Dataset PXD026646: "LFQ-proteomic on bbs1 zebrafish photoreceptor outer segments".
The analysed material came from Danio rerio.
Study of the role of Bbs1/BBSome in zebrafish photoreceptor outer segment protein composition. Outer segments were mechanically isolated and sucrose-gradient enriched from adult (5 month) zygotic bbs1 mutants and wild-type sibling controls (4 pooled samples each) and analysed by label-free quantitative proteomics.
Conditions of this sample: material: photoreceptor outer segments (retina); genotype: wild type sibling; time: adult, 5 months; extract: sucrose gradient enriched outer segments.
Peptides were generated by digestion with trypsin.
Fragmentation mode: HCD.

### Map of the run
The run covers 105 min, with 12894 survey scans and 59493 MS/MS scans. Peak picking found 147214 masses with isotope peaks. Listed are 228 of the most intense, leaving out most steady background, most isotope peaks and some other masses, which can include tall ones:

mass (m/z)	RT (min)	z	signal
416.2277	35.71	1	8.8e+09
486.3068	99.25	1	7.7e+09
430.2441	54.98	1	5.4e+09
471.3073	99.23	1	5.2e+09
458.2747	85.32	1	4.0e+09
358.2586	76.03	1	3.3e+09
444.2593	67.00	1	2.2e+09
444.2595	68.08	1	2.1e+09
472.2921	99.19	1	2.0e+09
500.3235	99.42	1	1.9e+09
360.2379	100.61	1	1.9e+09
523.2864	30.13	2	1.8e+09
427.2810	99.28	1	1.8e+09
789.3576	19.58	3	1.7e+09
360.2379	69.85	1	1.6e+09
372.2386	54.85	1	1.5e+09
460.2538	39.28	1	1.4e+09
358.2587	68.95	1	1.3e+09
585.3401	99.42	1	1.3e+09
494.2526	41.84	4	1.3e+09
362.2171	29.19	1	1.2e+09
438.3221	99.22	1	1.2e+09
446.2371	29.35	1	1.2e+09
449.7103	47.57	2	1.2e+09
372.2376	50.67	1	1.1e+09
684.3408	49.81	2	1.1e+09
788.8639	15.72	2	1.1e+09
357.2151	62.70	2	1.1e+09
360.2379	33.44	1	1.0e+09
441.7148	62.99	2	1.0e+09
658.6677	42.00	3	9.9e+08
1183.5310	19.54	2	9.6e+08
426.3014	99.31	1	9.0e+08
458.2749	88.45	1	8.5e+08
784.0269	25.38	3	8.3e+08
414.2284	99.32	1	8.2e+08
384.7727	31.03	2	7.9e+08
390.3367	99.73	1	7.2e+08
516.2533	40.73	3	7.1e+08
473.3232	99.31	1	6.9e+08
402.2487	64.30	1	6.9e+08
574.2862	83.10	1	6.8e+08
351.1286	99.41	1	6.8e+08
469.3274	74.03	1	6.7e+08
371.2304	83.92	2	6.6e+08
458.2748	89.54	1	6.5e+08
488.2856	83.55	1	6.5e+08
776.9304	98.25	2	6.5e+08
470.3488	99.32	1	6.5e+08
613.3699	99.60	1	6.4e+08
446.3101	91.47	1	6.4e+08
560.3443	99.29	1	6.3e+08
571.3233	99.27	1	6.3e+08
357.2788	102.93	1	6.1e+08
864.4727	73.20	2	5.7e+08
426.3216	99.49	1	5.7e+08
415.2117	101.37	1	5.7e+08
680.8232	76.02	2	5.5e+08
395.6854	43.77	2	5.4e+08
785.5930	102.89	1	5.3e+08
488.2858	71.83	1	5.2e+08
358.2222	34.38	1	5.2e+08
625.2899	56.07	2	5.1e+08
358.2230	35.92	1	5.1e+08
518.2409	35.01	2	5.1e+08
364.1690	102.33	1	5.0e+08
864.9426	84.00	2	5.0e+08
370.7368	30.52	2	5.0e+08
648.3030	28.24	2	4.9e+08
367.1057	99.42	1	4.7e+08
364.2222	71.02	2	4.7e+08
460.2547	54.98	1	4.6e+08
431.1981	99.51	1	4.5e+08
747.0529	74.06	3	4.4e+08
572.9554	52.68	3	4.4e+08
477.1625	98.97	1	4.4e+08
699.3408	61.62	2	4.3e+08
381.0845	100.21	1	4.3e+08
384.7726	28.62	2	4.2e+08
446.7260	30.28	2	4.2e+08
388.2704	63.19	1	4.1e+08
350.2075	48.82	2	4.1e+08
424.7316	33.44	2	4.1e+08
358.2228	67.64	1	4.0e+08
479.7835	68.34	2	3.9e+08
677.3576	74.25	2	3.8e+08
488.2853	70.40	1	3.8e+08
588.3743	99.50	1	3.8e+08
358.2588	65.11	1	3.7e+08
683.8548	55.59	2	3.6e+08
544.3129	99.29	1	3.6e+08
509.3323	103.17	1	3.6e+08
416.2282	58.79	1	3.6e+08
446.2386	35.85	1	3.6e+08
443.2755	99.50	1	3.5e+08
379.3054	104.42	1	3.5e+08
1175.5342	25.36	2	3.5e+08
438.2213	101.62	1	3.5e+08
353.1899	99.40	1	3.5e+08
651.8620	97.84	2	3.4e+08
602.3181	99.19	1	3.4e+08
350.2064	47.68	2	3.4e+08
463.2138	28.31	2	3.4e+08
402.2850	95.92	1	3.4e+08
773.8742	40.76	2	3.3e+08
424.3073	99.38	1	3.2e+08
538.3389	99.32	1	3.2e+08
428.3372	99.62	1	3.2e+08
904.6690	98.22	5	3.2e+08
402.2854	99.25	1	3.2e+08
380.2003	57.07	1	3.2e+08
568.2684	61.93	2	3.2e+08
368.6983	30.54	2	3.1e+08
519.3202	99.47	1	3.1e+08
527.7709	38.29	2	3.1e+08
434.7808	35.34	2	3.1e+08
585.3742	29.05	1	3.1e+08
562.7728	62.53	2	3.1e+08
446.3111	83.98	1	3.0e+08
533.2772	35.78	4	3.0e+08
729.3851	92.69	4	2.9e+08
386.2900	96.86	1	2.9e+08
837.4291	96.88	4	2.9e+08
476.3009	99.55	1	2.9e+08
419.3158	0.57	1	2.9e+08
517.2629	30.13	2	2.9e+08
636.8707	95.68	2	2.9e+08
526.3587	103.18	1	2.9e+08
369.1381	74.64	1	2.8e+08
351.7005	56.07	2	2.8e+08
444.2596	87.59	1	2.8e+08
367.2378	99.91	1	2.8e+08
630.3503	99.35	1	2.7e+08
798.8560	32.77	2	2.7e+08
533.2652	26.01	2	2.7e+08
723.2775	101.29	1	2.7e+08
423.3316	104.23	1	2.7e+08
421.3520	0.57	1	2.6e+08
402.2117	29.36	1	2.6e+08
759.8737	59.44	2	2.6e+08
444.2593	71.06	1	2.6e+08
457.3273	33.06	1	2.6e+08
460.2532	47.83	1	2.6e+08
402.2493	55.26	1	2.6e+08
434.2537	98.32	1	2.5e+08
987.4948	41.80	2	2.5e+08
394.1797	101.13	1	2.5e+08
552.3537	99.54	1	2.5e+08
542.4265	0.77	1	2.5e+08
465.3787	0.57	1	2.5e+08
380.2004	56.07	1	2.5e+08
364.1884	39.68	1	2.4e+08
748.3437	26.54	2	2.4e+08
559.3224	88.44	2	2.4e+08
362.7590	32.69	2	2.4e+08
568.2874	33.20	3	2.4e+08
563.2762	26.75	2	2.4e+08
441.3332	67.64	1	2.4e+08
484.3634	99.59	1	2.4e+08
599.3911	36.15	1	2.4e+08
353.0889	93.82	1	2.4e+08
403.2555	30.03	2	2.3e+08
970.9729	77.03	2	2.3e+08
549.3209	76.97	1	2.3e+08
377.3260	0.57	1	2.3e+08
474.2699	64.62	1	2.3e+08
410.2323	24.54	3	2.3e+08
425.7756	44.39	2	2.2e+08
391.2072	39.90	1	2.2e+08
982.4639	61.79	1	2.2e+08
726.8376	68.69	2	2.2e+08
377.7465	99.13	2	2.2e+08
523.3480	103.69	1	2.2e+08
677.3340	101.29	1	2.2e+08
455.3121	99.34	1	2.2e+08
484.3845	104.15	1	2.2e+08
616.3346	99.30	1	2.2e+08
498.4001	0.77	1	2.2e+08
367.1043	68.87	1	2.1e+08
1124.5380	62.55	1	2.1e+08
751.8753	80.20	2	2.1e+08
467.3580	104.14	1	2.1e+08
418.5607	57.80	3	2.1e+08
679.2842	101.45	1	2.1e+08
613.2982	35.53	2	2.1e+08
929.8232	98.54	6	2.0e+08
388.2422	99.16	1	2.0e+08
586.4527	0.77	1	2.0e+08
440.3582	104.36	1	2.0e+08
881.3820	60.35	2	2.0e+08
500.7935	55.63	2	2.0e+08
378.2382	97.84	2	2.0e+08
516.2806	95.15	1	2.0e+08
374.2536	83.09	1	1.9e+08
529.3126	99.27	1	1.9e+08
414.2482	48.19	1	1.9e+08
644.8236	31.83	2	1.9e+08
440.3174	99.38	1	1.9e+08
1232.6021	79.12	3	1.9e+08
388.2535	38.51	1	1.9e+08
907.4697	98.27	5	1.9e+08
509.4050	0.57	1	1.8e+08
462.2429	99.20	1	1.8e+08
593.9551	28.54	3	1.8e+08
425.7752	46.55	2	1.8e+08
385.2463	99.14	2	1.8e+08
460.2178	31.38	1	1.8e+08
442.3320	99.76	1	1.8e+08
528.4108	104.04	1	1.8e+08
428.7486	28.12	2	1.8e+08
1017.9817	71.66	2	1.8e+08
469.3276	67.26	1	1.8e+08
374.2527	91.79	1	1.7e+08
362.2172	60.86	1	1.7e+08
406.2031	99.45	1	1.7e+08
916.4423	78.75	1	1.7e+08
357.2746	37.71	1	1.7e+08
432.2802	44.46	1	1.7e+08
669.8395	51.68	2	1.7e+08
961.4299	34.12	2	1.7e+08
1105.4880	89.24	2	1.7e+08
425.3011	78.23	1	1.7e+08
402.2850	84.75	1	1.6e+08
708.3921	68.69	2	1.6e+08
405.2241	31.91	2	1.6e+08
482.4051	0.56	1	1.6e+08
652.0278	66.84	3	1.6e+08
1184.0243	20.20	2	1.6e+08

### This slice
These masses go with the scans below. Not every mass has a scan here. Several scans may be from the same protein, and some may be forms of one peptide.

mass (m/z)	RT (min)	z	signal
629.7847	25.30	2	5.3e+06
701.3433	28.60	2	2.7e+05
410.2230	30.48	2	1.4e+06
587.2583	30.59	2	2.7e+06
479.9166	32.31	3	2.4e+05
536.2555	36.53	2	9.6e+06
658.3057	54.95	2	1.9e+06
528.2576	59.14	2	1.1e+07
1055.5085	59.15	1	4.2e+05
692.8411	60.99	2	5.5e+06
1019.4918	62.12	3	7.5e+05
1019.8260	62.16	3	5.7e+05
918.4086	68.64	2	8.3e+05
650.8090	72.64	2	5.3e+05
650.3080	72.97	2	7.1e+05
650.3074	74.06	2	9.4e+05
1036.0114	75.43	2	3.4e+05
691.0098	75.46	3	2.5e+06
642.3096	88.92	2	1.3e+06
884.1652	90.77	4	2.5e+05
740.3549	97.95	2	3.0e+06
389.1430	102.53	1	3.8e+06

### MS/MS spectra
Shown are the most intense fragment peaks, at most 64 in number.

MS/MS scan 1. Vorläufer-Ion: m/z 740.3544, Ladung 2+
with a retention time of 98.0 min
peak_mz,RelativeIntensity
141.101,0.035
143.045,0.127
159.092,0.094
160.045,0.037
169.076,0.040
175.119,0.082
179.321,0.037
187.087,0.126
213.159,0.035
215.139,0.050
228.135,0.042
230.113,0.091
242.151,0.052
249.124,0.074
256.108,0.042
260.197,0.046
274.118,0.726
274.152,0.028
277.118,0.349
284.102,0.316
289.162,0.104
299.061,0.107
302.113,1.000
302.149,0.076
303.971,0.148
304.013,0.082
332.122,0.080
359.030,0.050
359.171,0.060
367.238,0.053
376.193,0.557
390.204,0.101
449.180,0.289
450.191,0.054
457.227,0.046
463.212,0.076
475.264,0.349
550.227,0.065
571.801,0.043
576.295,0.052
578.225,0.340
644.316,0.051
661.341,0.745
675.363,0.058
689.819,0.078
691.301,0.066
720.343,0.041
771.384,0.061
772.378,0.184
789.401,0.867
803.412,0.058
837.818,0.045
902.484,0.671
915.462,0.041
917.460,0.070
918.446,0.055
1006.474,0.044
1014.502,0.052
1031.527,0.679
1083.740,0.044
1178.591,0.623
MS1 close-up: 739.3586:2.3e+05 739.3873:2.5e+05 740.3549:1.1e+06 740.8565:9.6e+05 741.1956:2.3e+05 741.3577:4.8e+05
What it could be:
#1 DWFEIQWVSNR (prob. 99%)
Peaks accounted for: y1 = 175.119 | y2 = 289.162 | y3 = 376.193 | y4 = 475.264 | y5 = 661.341 | y6 = 789.401 | y7 = 902.484 | y8 = 1031.527 | y9 = 1178.591 | b2 = 302.113 | b3 = 449.180 | b4 = 578.225 | b5 = 691.301 | y3-17 = 359.171 | y5-17 = 644.316 | y6-18 = 771.384 | y6-17 = 772.378 | y8-17 = 1014.502 | b2-18 = 284.102 | a2 = 274.118 | a4 = 550.227 | internal IQ = 242.151 | internal FE-28 = 249.124 | internal FE = 277.118 | internal FEI = 390.204 | W immonium = 159.092

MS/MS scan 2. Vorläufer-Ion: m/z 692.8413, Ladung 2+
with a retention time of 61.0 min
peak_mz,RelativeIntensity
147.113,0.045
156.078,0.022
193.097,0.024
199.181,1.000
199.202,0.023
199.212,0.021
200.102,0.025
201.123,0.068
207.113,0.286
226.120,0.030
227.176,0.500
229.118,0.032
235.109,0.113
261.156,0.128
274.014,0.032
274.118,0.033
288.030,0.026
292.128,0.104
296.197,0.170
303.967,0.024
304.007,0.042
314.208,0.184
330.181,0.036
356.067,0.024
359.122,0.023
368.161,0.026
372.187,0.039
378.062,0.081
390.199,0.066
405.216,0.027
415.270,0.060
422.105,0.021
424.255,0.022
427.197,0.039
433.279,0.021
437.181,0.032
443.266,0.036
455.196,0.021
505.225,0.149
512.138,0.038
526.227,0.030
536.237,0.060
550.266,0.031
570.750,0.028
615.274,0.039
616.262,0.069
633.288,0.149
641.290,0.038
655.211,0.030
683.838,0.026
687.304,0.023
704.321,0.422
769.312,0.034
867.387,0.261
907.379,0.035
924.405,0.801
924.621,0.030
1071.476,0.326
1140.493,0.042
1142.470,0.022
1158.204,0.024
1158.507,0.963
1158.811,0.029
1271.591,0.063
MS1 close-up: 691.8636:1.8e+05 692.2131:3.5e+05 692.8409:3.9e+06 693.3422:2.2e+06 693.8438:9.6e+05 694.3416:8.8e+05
What it could be:
#1 LLSFGYAQDENK (prob. 99%)
Peaks accounted for: y1 = 147.113 | y2 = 261.156 | y3 = 390.199 | y4 = 505.225 | y5 = 633.288 | y6 = 704.321 | y7 = 867.387 | y8 = 924.405 | y9 = 1071.476 | y9^2 = 536.237 | y10 = 1158.507 | y11 = 1271.591 | b2 = 227.176 | b3 = 314.208 | y3-18 = 372.187 | y5-18 = 615.274 | y5-17 = 616.262 | y8-17 = 907.379 | y10-18 = 1140.493 | y10-18^2 = 570.750 | b3-18 = 296.197 | b4-18 = 443.266 | a2 = 199.181 | parent-18^2 = 683.838 | internal AQ = 200.102 | internal LS = 201.123 | internal SF-28 = 207.113 | internal SF = 235.109 | internal SFG-18 = 274.118 | internal SFG = 292.128 | internal DEN = 359.122 | internal FGY = 368.161 | internal LSFG = 405.216 | internal SFGY = 455.196

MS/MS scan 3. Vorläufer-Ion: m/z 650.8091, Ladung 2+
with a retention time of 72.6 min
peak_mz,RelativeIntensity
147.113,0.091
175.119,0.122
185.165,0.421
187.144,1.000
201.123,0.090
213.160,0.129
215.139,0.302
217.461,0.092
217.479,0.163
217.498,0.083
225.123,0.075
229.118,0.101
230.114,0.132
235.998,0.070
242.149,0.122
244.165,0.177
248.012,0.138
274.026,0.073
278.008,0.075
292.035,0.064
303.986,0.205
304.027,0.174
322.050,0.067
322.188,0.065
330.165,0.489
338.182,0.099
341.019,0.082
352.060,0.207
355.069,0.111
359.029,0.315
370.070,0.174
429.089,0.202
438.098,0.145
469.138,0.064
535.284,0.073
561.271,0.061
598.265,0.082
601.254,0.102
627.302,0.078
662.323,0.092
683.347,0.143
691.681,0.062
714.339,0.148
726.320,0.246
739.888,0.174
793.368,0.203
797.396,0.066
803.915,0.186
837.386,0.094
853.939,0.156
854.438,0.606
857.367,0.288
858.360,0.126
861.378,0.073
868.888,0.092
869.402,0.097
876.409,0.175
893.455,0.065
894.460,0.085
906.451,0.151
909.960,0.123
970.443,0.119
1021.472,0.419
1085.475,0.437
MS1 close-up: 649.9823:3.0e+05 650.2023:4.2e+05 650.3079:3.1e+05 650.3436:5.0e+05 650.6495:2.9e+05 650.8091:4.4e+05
What it could be:
#1 TLDLMQM(ox)EFR at M+1 (prob. 99%)
Peaks accounted for: y1 = 175.119 | y2 = 322.188 | y4 = 598.265 | y5 = 726.320 | y6 = 857.367 | y7 = 970.443 | y8 = 1085.475 | b2 = 215.139 | b3 = 330.165 | y5-64 = 662.323 | y6-64 = 793.368 | y7-64 = 906.451 | y8-64 = 1021.472 | a2 = 187.144

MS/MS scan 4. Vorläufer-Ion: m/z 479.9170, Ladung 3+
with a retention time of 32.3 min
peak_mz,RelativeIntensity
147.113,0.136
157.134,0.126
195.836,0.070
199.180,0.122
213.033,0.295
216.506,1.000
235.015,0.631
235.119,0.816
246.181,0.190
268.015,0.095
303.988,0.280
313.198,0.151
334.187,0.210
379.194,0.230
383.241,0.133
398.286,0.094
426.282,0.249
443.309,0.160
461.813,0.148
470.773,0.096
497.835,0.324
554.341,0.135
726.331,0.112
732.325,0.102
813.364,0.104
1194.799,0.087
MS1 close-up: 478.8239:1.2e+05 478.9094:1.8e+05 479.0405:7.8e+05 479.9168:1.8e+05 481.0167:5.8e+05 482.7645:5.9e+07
What it could be:
#1 RVGIQASDSDYVK (prob. 99%)
Peaks accounted for: y1 = 147.113 | y2 = 246.181 | y6 = 726.331 | y7 = 813.364 | b3 = 313.198 | b4 = 426.282 | b5 = 554.341 | a4 = 398.286

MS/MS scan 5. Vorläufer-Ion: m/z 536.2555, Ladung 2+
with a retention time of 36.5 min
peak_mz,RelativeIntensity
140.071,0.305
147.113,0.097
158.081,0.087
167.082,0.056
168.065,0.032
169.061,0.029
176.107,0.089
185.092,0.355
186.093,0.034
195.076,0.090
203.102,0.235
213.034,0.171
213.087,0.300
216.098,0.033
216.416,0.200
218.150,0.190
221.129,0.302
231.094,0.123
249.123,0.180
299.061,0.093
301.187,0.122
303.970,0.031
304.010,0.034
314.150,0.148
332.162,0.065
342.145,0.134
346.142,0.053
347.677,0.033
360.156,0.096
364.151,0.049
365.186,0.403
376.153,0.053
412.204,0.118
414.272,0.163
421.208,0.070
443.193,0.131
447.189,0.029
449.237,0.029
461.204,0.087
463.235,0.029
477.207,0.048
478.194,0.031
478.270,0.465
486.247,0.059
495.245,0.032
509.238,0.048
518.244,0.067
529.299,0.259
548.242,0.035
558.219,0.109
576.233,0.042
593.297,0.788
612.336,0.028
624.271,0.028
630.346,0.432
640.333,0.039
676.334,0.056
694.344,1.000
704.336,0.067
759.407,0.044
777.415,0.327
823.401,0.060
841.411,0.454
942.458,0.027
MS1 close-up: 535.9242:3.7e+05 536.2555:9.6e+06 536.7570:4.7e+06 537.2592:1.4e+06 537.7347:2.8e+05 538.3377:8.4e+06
What it could be:
#1 ETFTDIM(ox)AK (prob. 99%)
Peaks accounted for: y1 = 147.113 | y2 = 218.150 | y3 = 365.186 | y4 = 478.270 | y5 = 593.297 | y6 = 694.344 | y6^2 = 347.677 | y7 = 841.411 | y7^2 = 421.208 | y8 = 942.458 | y3-64 = 301.187 | y4-64 = 414.272 | y5-64 = 529.299 | y6-64 = 630.346 | y6-18 = 676.334 | y7-64 = 777.415 | y7-18 = 823.401 | y7-18^2 = 412.204 | b2-18 = 213.087 | b3-18 = 360.156 | b4-18 = 461.204 | b5-18 = 576.233 | a2 = 203.102 | internal TF-28 = 221.129 | internal TF = 249.123 | internal IM(ox)A = 332.162 | internal FTD-18 = 346.142 | internal FTD = 364.151 | internal DIM(ox) = 376.153 | internal DIM(ox)A = 447.189

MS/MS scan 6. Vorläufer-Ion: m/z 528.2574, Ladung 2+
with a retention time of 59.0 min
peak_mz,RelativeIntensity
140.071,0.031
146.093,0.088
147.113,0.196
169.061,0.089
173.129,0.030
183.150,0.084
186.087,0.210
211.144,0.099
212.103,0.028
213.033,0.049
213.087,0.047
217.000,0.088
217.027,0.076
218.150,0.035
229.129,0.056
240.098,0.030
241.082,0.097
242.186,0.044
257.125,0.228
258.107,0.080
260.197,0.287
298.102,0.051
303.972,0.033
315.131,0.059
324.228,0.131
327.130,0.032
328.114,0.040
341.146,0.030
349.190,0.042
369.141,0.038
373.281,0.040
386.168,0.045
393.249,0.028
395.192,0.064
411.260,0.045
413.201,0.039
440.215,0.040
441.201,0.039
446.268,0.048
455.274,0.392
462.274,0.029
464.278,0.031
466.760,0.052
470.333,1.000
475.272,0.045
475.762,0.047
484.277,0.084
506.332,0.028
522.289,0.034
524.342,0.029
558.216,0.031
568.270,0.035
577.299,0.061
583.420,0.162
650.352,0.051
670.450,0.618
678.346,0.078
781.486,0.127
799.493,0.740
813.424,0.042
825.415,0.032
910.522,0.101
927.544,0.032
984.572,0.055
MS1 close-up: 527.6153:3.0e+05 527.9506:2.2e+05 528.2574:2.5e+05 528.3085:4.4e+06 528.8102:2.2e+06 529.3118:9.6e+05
Compared with scan 5, this peptide measures about 16.00 Da lighter. Shared peaks include scan 5's y1 and y2. Moved by the same mass: scan 5's y3 to 349.190, y4 to 462.274, y5 to 577.299, y6 to 678.346, y7 to 825.415.
What it could be:
#1 ETFTDIMAK (prob. 90%)
Peaks accounted for: y1 = 147.113 | y2 = 218.150 | y3 = 349.190 | y4 = 462.274 | y5 = 577.299 | y6 = 678.346 | y7 = 825.415 | b2-18 = 213.087
Looks chimeric with: AGQESLPILK (2+, m/z 528.31): b3 = 257.125 | y2 = 260.197 | y3 = 373.281 | b4 = 386.168 | y4 = 470.333 | y5 = 583.420 | y6 = 670.450 | y7 = 799.493 | y8 = 927.544 | y9 = 984.572

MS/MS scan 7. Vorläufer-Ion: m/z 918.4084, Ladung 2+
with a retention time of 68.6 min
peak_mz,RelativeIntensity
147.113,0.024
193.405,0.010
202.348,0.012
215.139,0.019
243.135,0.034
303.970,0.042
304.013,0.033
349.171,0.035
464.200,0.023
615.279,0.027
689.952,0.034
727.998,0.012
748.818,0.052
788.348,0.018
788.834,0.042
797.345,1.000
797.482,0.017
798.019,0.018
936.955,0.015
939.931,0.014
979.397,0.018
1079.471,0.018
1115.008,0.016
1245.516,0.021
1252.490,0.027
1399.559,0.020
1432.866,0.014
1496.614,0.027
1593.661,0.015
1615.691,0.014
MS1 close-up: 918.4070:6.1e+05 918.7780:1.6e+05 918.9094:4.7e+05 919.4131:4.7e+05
What it could be:
#1 LEPPFGTDNGSAWDSDK (prob. 99%)
Peaks accounted for: y1 = 147.113 | y3 = 349.171 | y4 = 464.200 | y9 = 979.397 | y12 = 1252.490 | y13 = 1399.559 | y14 = 1496.614 | y14^2 = 748.818 | y15 = 1593.661 | y15^2 = 797.345 | b2 = 243.135 | y15-18^2 = 788.348 | y15-17^2 = 788.834 | a2 = 215.139 | internal PPFGTD = 615.279

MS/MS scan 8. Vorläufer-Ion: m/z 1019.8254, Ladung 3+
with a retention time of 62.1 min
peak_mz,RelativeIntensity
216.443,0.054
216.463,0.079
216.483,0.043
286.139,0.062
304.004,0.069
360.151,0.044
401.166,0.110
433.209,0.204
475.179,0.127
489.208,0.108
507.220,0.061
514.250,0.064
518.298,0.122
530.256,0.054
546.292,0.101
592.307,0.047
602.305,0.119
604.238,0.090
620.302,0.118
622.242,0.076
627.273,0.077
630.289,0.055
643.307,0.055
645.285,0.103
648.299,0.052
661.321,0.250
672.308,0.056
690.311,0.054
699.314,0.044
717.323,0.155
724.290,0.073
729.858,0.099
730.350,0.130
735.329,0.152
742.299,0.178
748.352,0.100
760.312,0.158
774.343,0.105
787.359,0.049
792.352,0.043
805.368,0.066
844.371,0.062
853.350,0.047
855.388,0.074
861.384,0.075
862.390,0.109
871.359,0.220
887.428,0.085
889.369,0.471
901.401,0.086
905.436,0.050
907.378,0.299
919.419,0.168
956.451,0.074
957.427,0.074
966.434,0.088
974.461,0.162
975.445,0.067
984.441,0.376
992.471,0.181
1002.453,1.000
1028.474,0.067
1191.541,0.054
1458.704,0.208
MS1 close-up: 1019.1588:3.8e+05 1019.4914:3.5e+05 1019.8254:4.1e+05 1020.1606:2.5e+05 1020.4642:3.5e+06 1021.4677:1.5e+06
What it could be:
#1 QAQNASSNGAVGPSSQIPGLSATAETTPEER at M+2 (prob. 55%)
Peaks accounted for: y3 = 433.209 | y4 = 530.256 | y7 = 861.384 | y11 = 1191.541 | y14 = 1458.704 | y14^2 = 729.858 | b11 = 1028.474 | y7-17 = 844.371 | y7 13C = 862.390

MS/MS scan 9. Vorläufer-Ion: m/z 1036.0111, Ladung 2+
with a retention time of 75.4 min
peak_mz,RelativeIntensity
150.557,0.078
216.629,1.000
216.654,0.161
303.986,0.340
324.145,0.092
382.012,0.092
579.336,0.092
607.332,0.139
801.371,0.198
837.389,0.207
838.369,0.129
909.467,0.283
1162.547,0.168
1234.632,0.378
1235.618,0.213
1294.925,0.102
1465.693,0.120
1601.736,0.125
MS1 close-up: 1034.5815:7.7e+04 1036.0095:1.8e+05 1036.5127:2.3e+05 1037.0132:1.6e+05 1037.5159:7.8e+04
What it could be:
#1 GLLWHDDPVEPITNSSYK (prob. 60%)
Peaks accounted for: y8 = 909.467 | y11 = 1234.632 | y14 = 1601.736 | y14^2 = 801.371 | b5 = 607.332 | b7 = 837.389 | b10 = 1162.547 | a5 = 579.336

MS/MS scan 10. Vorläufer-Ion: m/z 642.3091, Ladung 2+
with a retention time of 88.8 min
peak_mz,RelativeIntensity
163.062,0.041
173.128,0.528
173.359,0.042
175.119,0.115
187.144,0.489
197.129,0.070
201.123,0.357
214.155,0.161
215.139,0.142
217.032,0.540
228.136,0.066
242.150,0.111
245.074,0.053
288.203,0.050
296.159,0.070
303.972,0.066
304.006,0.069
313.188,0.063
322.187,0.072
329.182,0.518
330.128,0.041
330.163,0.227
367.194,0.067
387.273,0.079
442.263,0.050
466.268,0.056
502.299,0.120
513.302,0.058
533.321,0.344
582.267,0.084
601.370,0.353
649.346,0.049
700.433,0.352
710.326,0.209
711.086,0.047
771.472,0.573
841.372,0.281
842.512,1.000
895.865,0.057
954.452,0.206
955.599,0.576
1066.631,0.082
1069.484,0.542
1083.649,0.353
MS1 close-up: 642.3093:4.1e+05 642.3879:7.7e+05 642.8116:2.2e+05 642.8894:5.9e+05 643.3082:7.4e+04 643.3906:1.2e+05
What it could be:
#1 TLDLMQMEFR (prob. 99%)
Peaks accounted for: y1 = 175.119 | y2 = 322.187 | y4 = 582.267 | y5 = 710.326 | y6 = 841.372 | y7 = 954.452 | y8 = 1069.484 | b2 = 215.139 | b3 = 330.163 | b2-18 = 197.129 | a2 = 187.144

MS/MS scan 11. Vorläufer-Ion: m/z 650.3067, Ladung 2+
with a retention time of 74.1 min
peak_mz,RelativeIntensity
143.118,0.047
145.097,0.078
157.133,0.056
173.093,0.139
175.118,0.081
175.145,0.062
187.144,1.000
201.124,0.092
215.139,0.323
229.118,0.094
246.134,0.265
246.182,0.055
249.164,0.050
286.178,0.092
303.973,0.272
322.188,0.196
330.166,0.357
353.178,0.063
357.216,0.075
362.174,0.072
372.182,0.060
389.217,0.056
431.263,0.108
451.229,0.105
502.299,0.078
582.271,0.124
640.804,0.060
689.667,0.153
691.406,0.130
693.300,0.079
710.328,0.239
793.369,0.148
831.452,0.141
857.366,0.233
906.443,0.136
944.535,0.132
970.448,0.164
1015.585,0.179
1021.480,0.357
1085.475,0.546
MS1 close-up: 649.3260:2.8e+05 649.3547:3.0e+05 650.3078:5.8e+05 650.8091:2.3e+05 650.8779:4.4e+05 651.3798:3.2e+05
Compared with scan 10, the neutral mass is about 16.00 Da heavier. The peaks in common include that scan's b2, b3, y1, y2, y4 and y5. Moved by the same mass: scan 10's y6 to 857.366, y7 to 970.448, y8 to 1085.475.
What it could be:
#1 TLDLM(ox)QMEFR (prob. 99%)
Peaks accounted for: y1 = 175.118 | y2 = 322.188 | y3 = 451.229 | y4 = 582.271 | y5 = 710.328 | y6 = 857.366 | y7 = 970.448 | y8 = 1085.475 | b2 = 215.139 | b3 = 330.166 | y5-17 = 693.300 | y6-64 = 793.369 | y8-64 = 1021.480 | a2 = 187.144 | internal LD-28 = 201.124 | internal LD = 229.118
Looks chimeric with: TAIAIDTIINQK (2+, m/z 650.88): b2 = 173.093 | b3 = 286.178 | b4 = 357.216 | y3 = 389.217 | y4 = 502.299 | y7 = 831.452 | y8 = 944.535

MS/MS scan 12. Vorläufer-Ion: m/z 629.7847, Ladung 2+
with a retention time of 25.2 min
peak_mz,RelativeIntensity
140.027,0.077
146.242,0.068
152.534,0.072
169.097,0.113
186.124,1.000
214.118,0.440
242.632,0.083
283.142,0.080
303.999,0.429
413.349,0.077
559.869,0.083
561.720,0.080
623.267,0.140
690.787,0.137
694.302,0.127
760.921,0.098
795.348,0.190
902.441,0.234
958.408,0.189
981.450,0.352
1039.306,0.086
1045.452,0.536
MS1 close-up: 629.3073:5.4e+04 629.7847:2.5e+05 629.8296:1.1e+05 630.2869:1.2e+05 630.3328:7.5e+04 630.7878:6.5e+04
What it could be:
#1 NVSYTAAEM(ox)EK (prob. 99%)
Peaks accounted for: y5 = 623.267 | y6 = 694.302 | y7 = 795.348 | y8 = 958.408 | y9 = 1045.452 | b2 = 214.118 | y9-64 = 981.450 | b3-18 = 283.142 | a2 = 186.124

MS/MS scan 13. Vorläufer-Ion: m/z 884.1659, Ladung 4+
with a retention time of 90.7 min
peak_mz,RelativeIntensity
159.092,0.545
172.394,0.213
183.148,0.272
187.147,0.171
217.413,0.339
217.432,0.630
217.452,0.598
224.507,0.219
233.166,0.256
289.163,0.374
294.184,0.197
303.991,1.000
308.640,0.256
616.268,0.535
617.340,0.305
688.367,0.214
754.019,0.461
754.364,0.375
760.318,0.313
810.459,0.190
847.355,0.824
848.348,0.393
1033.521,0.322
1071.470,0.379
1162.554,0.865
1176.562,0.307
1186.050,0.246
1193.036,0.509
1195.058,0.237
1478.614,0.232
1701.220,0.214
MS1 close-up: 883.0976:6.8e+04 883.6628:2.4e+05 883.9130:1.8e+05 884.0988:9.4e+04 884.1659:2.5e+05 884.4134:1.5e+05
What it could be:
#1 GLLWHDDPVEPITNSSYKPSNWFSGSPDDNR at M+3 (prob. 55%)
Peaks accounted for: y2 = 289.163 | y5 = 616.268 | y5^2 = 308.640 | y7 = 760.318 | y8 = 847.355 | y13 = 1478.614 | b9 = 1033.521 | b10 = 1162.554 | y19-17^2 = 1071.470 | W immonium = 159.092

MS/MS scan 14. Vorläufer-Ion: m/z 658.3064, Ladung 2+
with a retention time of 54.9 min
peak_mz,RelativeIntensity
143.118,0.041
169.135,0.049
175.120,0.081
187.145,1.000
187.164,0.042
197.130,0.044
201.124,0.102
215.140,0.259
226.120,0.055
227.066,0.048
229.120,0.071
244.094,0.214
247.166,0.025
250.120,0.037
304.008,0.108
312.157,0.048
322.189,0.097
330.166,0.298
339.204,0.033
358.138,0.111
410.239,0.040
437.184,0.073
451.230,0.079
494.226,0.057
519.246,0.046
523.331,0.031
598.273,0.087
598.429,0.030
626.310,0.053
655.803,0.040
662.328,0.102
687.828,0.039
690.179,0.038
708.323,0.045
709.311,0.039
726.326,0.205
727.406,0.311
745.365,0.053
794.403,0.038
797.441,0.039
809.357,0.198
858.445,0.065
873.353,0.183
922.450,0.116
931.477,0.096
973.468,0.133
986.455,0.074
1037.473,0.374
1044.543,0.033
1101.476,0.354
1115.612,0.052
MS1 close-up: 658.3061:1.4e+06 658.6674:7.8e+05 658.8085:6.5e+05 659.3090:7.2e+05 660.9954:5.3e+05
Compared with scan 11, this peptide measures about 16.00 Da heavier. Recurring here: that scan's b2, b3, y1, y2 and y3. Moved by the same mass: scan 11's y4 to 598.273, y5 to 726.326, y6 to 873.353, y7 to 986.455, y8 to 1101.476.
What it could be:
#1 TLDLM(ox)QM(ox)EFR (prob. 99%)
Peaks accounted for: y1 = 175.120 | y2 = 322.189 | y3 = 451.230 | y4 = 598.273 | y5 = 726.326 | y6 = 873.353 | y6^2 = 437.184 | y7 = 986.455 | y8 = 1101.476 | b2 = 215.140 | b3 = 330.166 | y5-64 = 662.328 | y5-18 = 708.323 | y5-17 = 709.311 | y7-64 = 922.450 | y8-64 = 1037.473 | b2-18 = 197.130 | b3-18 = 312.157 | a2 = 187.145 | parent-64^2 = 626.310 | internal LD-28 = 201.124 | internal LD = 229.120

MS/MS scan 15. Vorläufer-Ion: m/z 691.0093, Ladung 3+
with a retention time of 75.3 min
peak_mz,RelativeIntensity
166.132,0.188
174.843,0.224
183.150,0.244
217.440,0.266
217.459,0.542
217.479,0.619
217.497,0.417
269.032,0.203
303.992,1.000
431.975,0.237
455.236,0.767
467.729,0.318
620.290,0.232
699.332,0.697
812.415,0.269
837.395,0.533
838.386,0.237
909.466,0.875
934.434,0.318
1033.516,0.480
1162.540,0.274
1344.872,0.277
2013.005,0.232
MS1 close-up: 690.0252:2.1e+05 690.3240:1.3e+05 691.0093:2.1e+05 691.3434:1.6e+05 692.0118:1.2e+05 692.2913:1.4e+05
What it could be:
#1 GLLWHDDPVEPITNSSYK (prob. 90%)
Peaks accounted for: y6 = 699.332 | y7 = 812.415 | y8 = 909.466 | y8^2 = 455.236 | b7 = 837.395 | b8 = 934.434 | b8^2 = 467.729 | b9 = 1033.516 | b10 = 1162.540

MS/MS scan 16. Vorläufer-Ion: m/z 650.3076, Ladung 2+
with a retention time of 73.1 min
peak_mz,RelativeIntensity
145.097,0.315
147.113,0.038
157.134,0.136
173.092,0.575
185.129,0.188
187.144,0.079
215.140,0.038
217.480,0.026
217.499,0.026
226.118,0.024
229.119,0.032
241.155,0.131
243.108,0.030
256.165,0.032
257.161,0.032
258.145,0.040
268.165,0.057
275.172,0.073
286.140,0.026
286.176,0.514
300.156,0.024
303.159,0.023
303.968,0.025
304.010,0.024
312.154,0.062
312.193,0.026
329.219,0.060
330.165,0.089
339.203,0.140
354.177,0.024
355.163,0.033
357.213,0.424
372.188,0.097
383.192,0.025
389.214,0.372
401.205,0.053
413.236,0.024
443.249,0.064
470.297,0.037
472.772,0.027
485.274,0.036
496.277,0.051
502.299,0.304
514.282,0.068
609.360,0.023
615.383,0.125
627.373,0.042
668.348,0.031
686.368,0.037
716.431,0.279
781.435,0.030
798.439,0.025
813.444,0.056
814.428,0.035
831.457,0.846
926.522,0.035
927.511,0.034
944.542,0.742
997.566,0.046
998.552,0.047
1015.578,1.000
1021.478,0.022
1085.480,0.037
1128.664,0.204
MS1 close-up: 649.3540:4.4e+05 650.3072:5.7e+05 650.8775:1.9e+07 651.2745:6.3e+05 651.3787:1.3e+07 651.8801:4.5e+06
Same precursor as scan 11. A modification may sit on another residue here, which would move the fragments between the two sites. Shared peaks include scan 11's b2, b3 and y8.
What it could be:
#1 TLDLMQM(ox)EFR (prob. 55%)
#2 TLDLM(ox)QMEFR (prob. 35%)
The doubt is over which residue is modified.
Fragments explained for the first candidate: y8 = 1085.480 | b2 = 215.140 | b3 = 330.165 | b4 = 443.249 | y8-64 = 1021.478 | b3-18 = 312.154 | a2 = 187.144
Looks chimeric with: TAIAIDTIINQK (2+, m/z 650.88): y1 = 147.113 | b2 = 173.092 | y2 = 275.172 | b3 = 286.176 | b4 = 357.213 | y3 = 389.214 | b5 = 470.297 | y4 = 502.299 | y5 = 615.383 | b7 = 686.368 | y6 = 716.431 | y7 = 831.457 | y8 = 944.542 | y9 = 1015.578 | y10 = 1128.664

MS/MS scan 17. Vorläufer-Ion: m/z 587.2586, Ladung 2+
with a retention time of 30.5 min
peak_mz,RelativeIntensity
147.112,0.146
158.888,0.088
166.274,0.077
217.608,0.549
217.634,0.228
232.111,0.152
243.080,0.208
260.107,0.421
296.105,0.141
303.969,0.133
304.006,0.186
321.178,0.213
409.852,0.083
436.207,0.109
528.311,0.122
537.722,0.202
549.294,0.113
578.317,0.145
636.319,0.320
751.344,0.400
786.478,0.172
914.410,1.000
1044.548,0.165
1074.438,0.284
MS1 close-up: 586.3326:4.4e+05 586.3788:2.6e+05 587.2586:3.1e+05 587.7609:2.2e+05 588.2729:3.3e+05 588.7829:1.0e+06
What it could be:
#1 VC(cam)YDSLDSSK (prob. 99%)
Peaks accounted for: y1 = 147.112 | y3 = 321.178 | y4 = 436.207 | y5 = 549.294 | y6 = 636.319 | y7 = 751.344 | y8 = 914.410 | y9 = 1074.438 | y9^2 = 537.722 | b2 = 260.107 | a2 = 232.111

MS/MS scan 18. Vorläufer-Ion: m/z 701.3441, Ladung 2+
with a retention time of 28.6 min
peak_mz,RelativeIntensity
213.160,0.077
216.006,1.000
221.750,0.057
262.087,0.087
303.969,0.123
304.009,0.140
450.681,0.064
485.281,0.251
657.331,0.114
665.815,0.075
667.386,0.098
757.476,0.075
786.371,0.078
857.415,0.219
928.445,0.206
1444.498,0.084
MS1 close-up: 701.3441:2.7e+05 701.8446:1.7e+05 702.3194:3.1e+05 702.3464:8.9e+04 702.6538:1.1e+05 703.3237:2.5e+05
What it could be:
#1 VLNM(ox)AAEGDPNVR (prob. 99%)
Peaks accounted for: y4 = 485.281 | y6 = 657.331 | y7 = 786.371 | y8 = 857.415 | y9 = 928.445 | b2 = 213.160

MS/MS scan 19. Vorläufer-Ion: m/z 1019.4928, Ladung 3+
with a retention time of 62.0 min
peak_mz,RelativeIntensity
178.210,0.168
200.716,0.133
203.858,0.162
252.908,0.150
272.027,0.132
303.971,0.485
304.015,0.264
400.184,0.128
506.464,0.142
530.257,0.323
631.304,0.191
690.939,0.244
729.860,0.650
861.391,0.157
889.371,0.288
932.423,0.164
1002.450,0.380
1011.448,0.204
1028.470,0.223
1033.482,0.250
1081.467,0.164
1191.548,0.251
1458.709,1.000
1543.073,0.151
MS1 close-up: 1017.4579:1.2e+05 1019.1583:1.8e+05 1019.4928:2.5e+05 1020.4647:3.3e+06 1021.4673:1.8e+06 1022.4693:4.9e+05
What it could be:
#1 QAQNASSNGAVGPSSQIPGLSATAETTPEER at M+1 (prob. 90%)
Peaks accounted for: y4 = 530.257 | y5 = 631.304 | y7 = 861.391 | y8 = 932.423 | y9 = 1033.482 | y11 = 1191.548 | y14 = 1458.709 | y14^2 = 729.860 | b11 = 1028.470 | b11-17 = 1011.448 | internal PSSQ = 400.184

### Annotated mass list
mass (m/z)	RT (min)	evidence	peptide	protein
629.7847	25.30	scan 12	NVSYTAAEM(ox)EK	si:dkey-276j7.1
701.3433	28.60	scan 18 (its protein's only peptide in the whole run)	VLNM(ox)AAEGDPNVR	nrxn1a (rests on one peptide)
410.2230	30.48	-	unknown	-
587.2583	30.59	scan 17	VC(cam)YDSLDSSK	prph2a
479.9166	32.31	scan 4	RVGIQASDSDYVK	si:dkey-276j7.1
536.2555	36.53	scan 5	ETFTDIM(ox)AK	prph2a
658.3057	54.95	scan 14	TLDLM(ox)QM(ox)EFR	prph2a
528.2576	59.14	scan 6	ETFTDIMAK	prph2a
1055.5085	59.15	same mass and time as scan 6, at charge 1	ETFTDIMAK	prph2a
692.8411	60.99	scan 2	LLSFGYAQDENK	si:dkey-276j7.1
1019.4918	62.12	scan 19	QAQNASSNGAVGPSSQIPGLSATAETTPEER at M+1	si:dkey-276j7.1
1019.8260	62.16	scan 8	QAQNASSNGAVGPSSQIPGLSATAETTPEER at M+2 (uncertain)	si:dkey-276j7.1, if the peptide is right
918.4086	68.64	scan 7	LEPPFGTDNGSAWDSDK	si:dkey-276j7.1
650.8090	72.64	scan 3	TLDLMQM(ox)EFR at M+1	prph2a
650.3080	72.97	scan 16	TLDLMQM(ox)EFR (site uncertain)	prph2a
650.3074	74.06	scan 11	TLDLM(ox)QMEFR	prph2a
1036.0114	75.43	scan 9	GLLWHDDPVEPITNSSYK (uncertain)	si:dkey-276j7.1, if the peptide is right
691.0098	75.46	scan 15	GLLWHDDPVEPITNSSYK	si:dkey-276j7.1
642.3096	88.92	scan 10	TLDLMQMEFR	prph2a
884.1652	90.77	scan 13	GLLWHDDPVEPITNSSYKPSNWFSGSPDDNR at M+3 (uncertain)	si:dkey-276j7.1, if the peptide is right
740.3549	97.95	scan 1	DWFEIQWVSNR	prph2a
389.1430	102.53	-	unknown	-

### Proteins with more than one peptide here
- Scans 1, 3, 5, 6, 10, 11, 14, 16 and 17: 4 peptides of Peripherin-2 (prph2a, Q66HW7). These scans cover residues 81-90, 155-164, 173-183 and 314-322 of its 345 residues.
- Scans 2, 4, 7, 12, 15 and 19: 6 peptides of Si:dkey-276j7.1 (si:dkey-276j7.1, E7FD23). These scans cover residues 16-46, 51-63, 72-89, 123-139, 142-152 and 184-195 of its 220 residues. Scans 8, 9 and 13 may belong here too.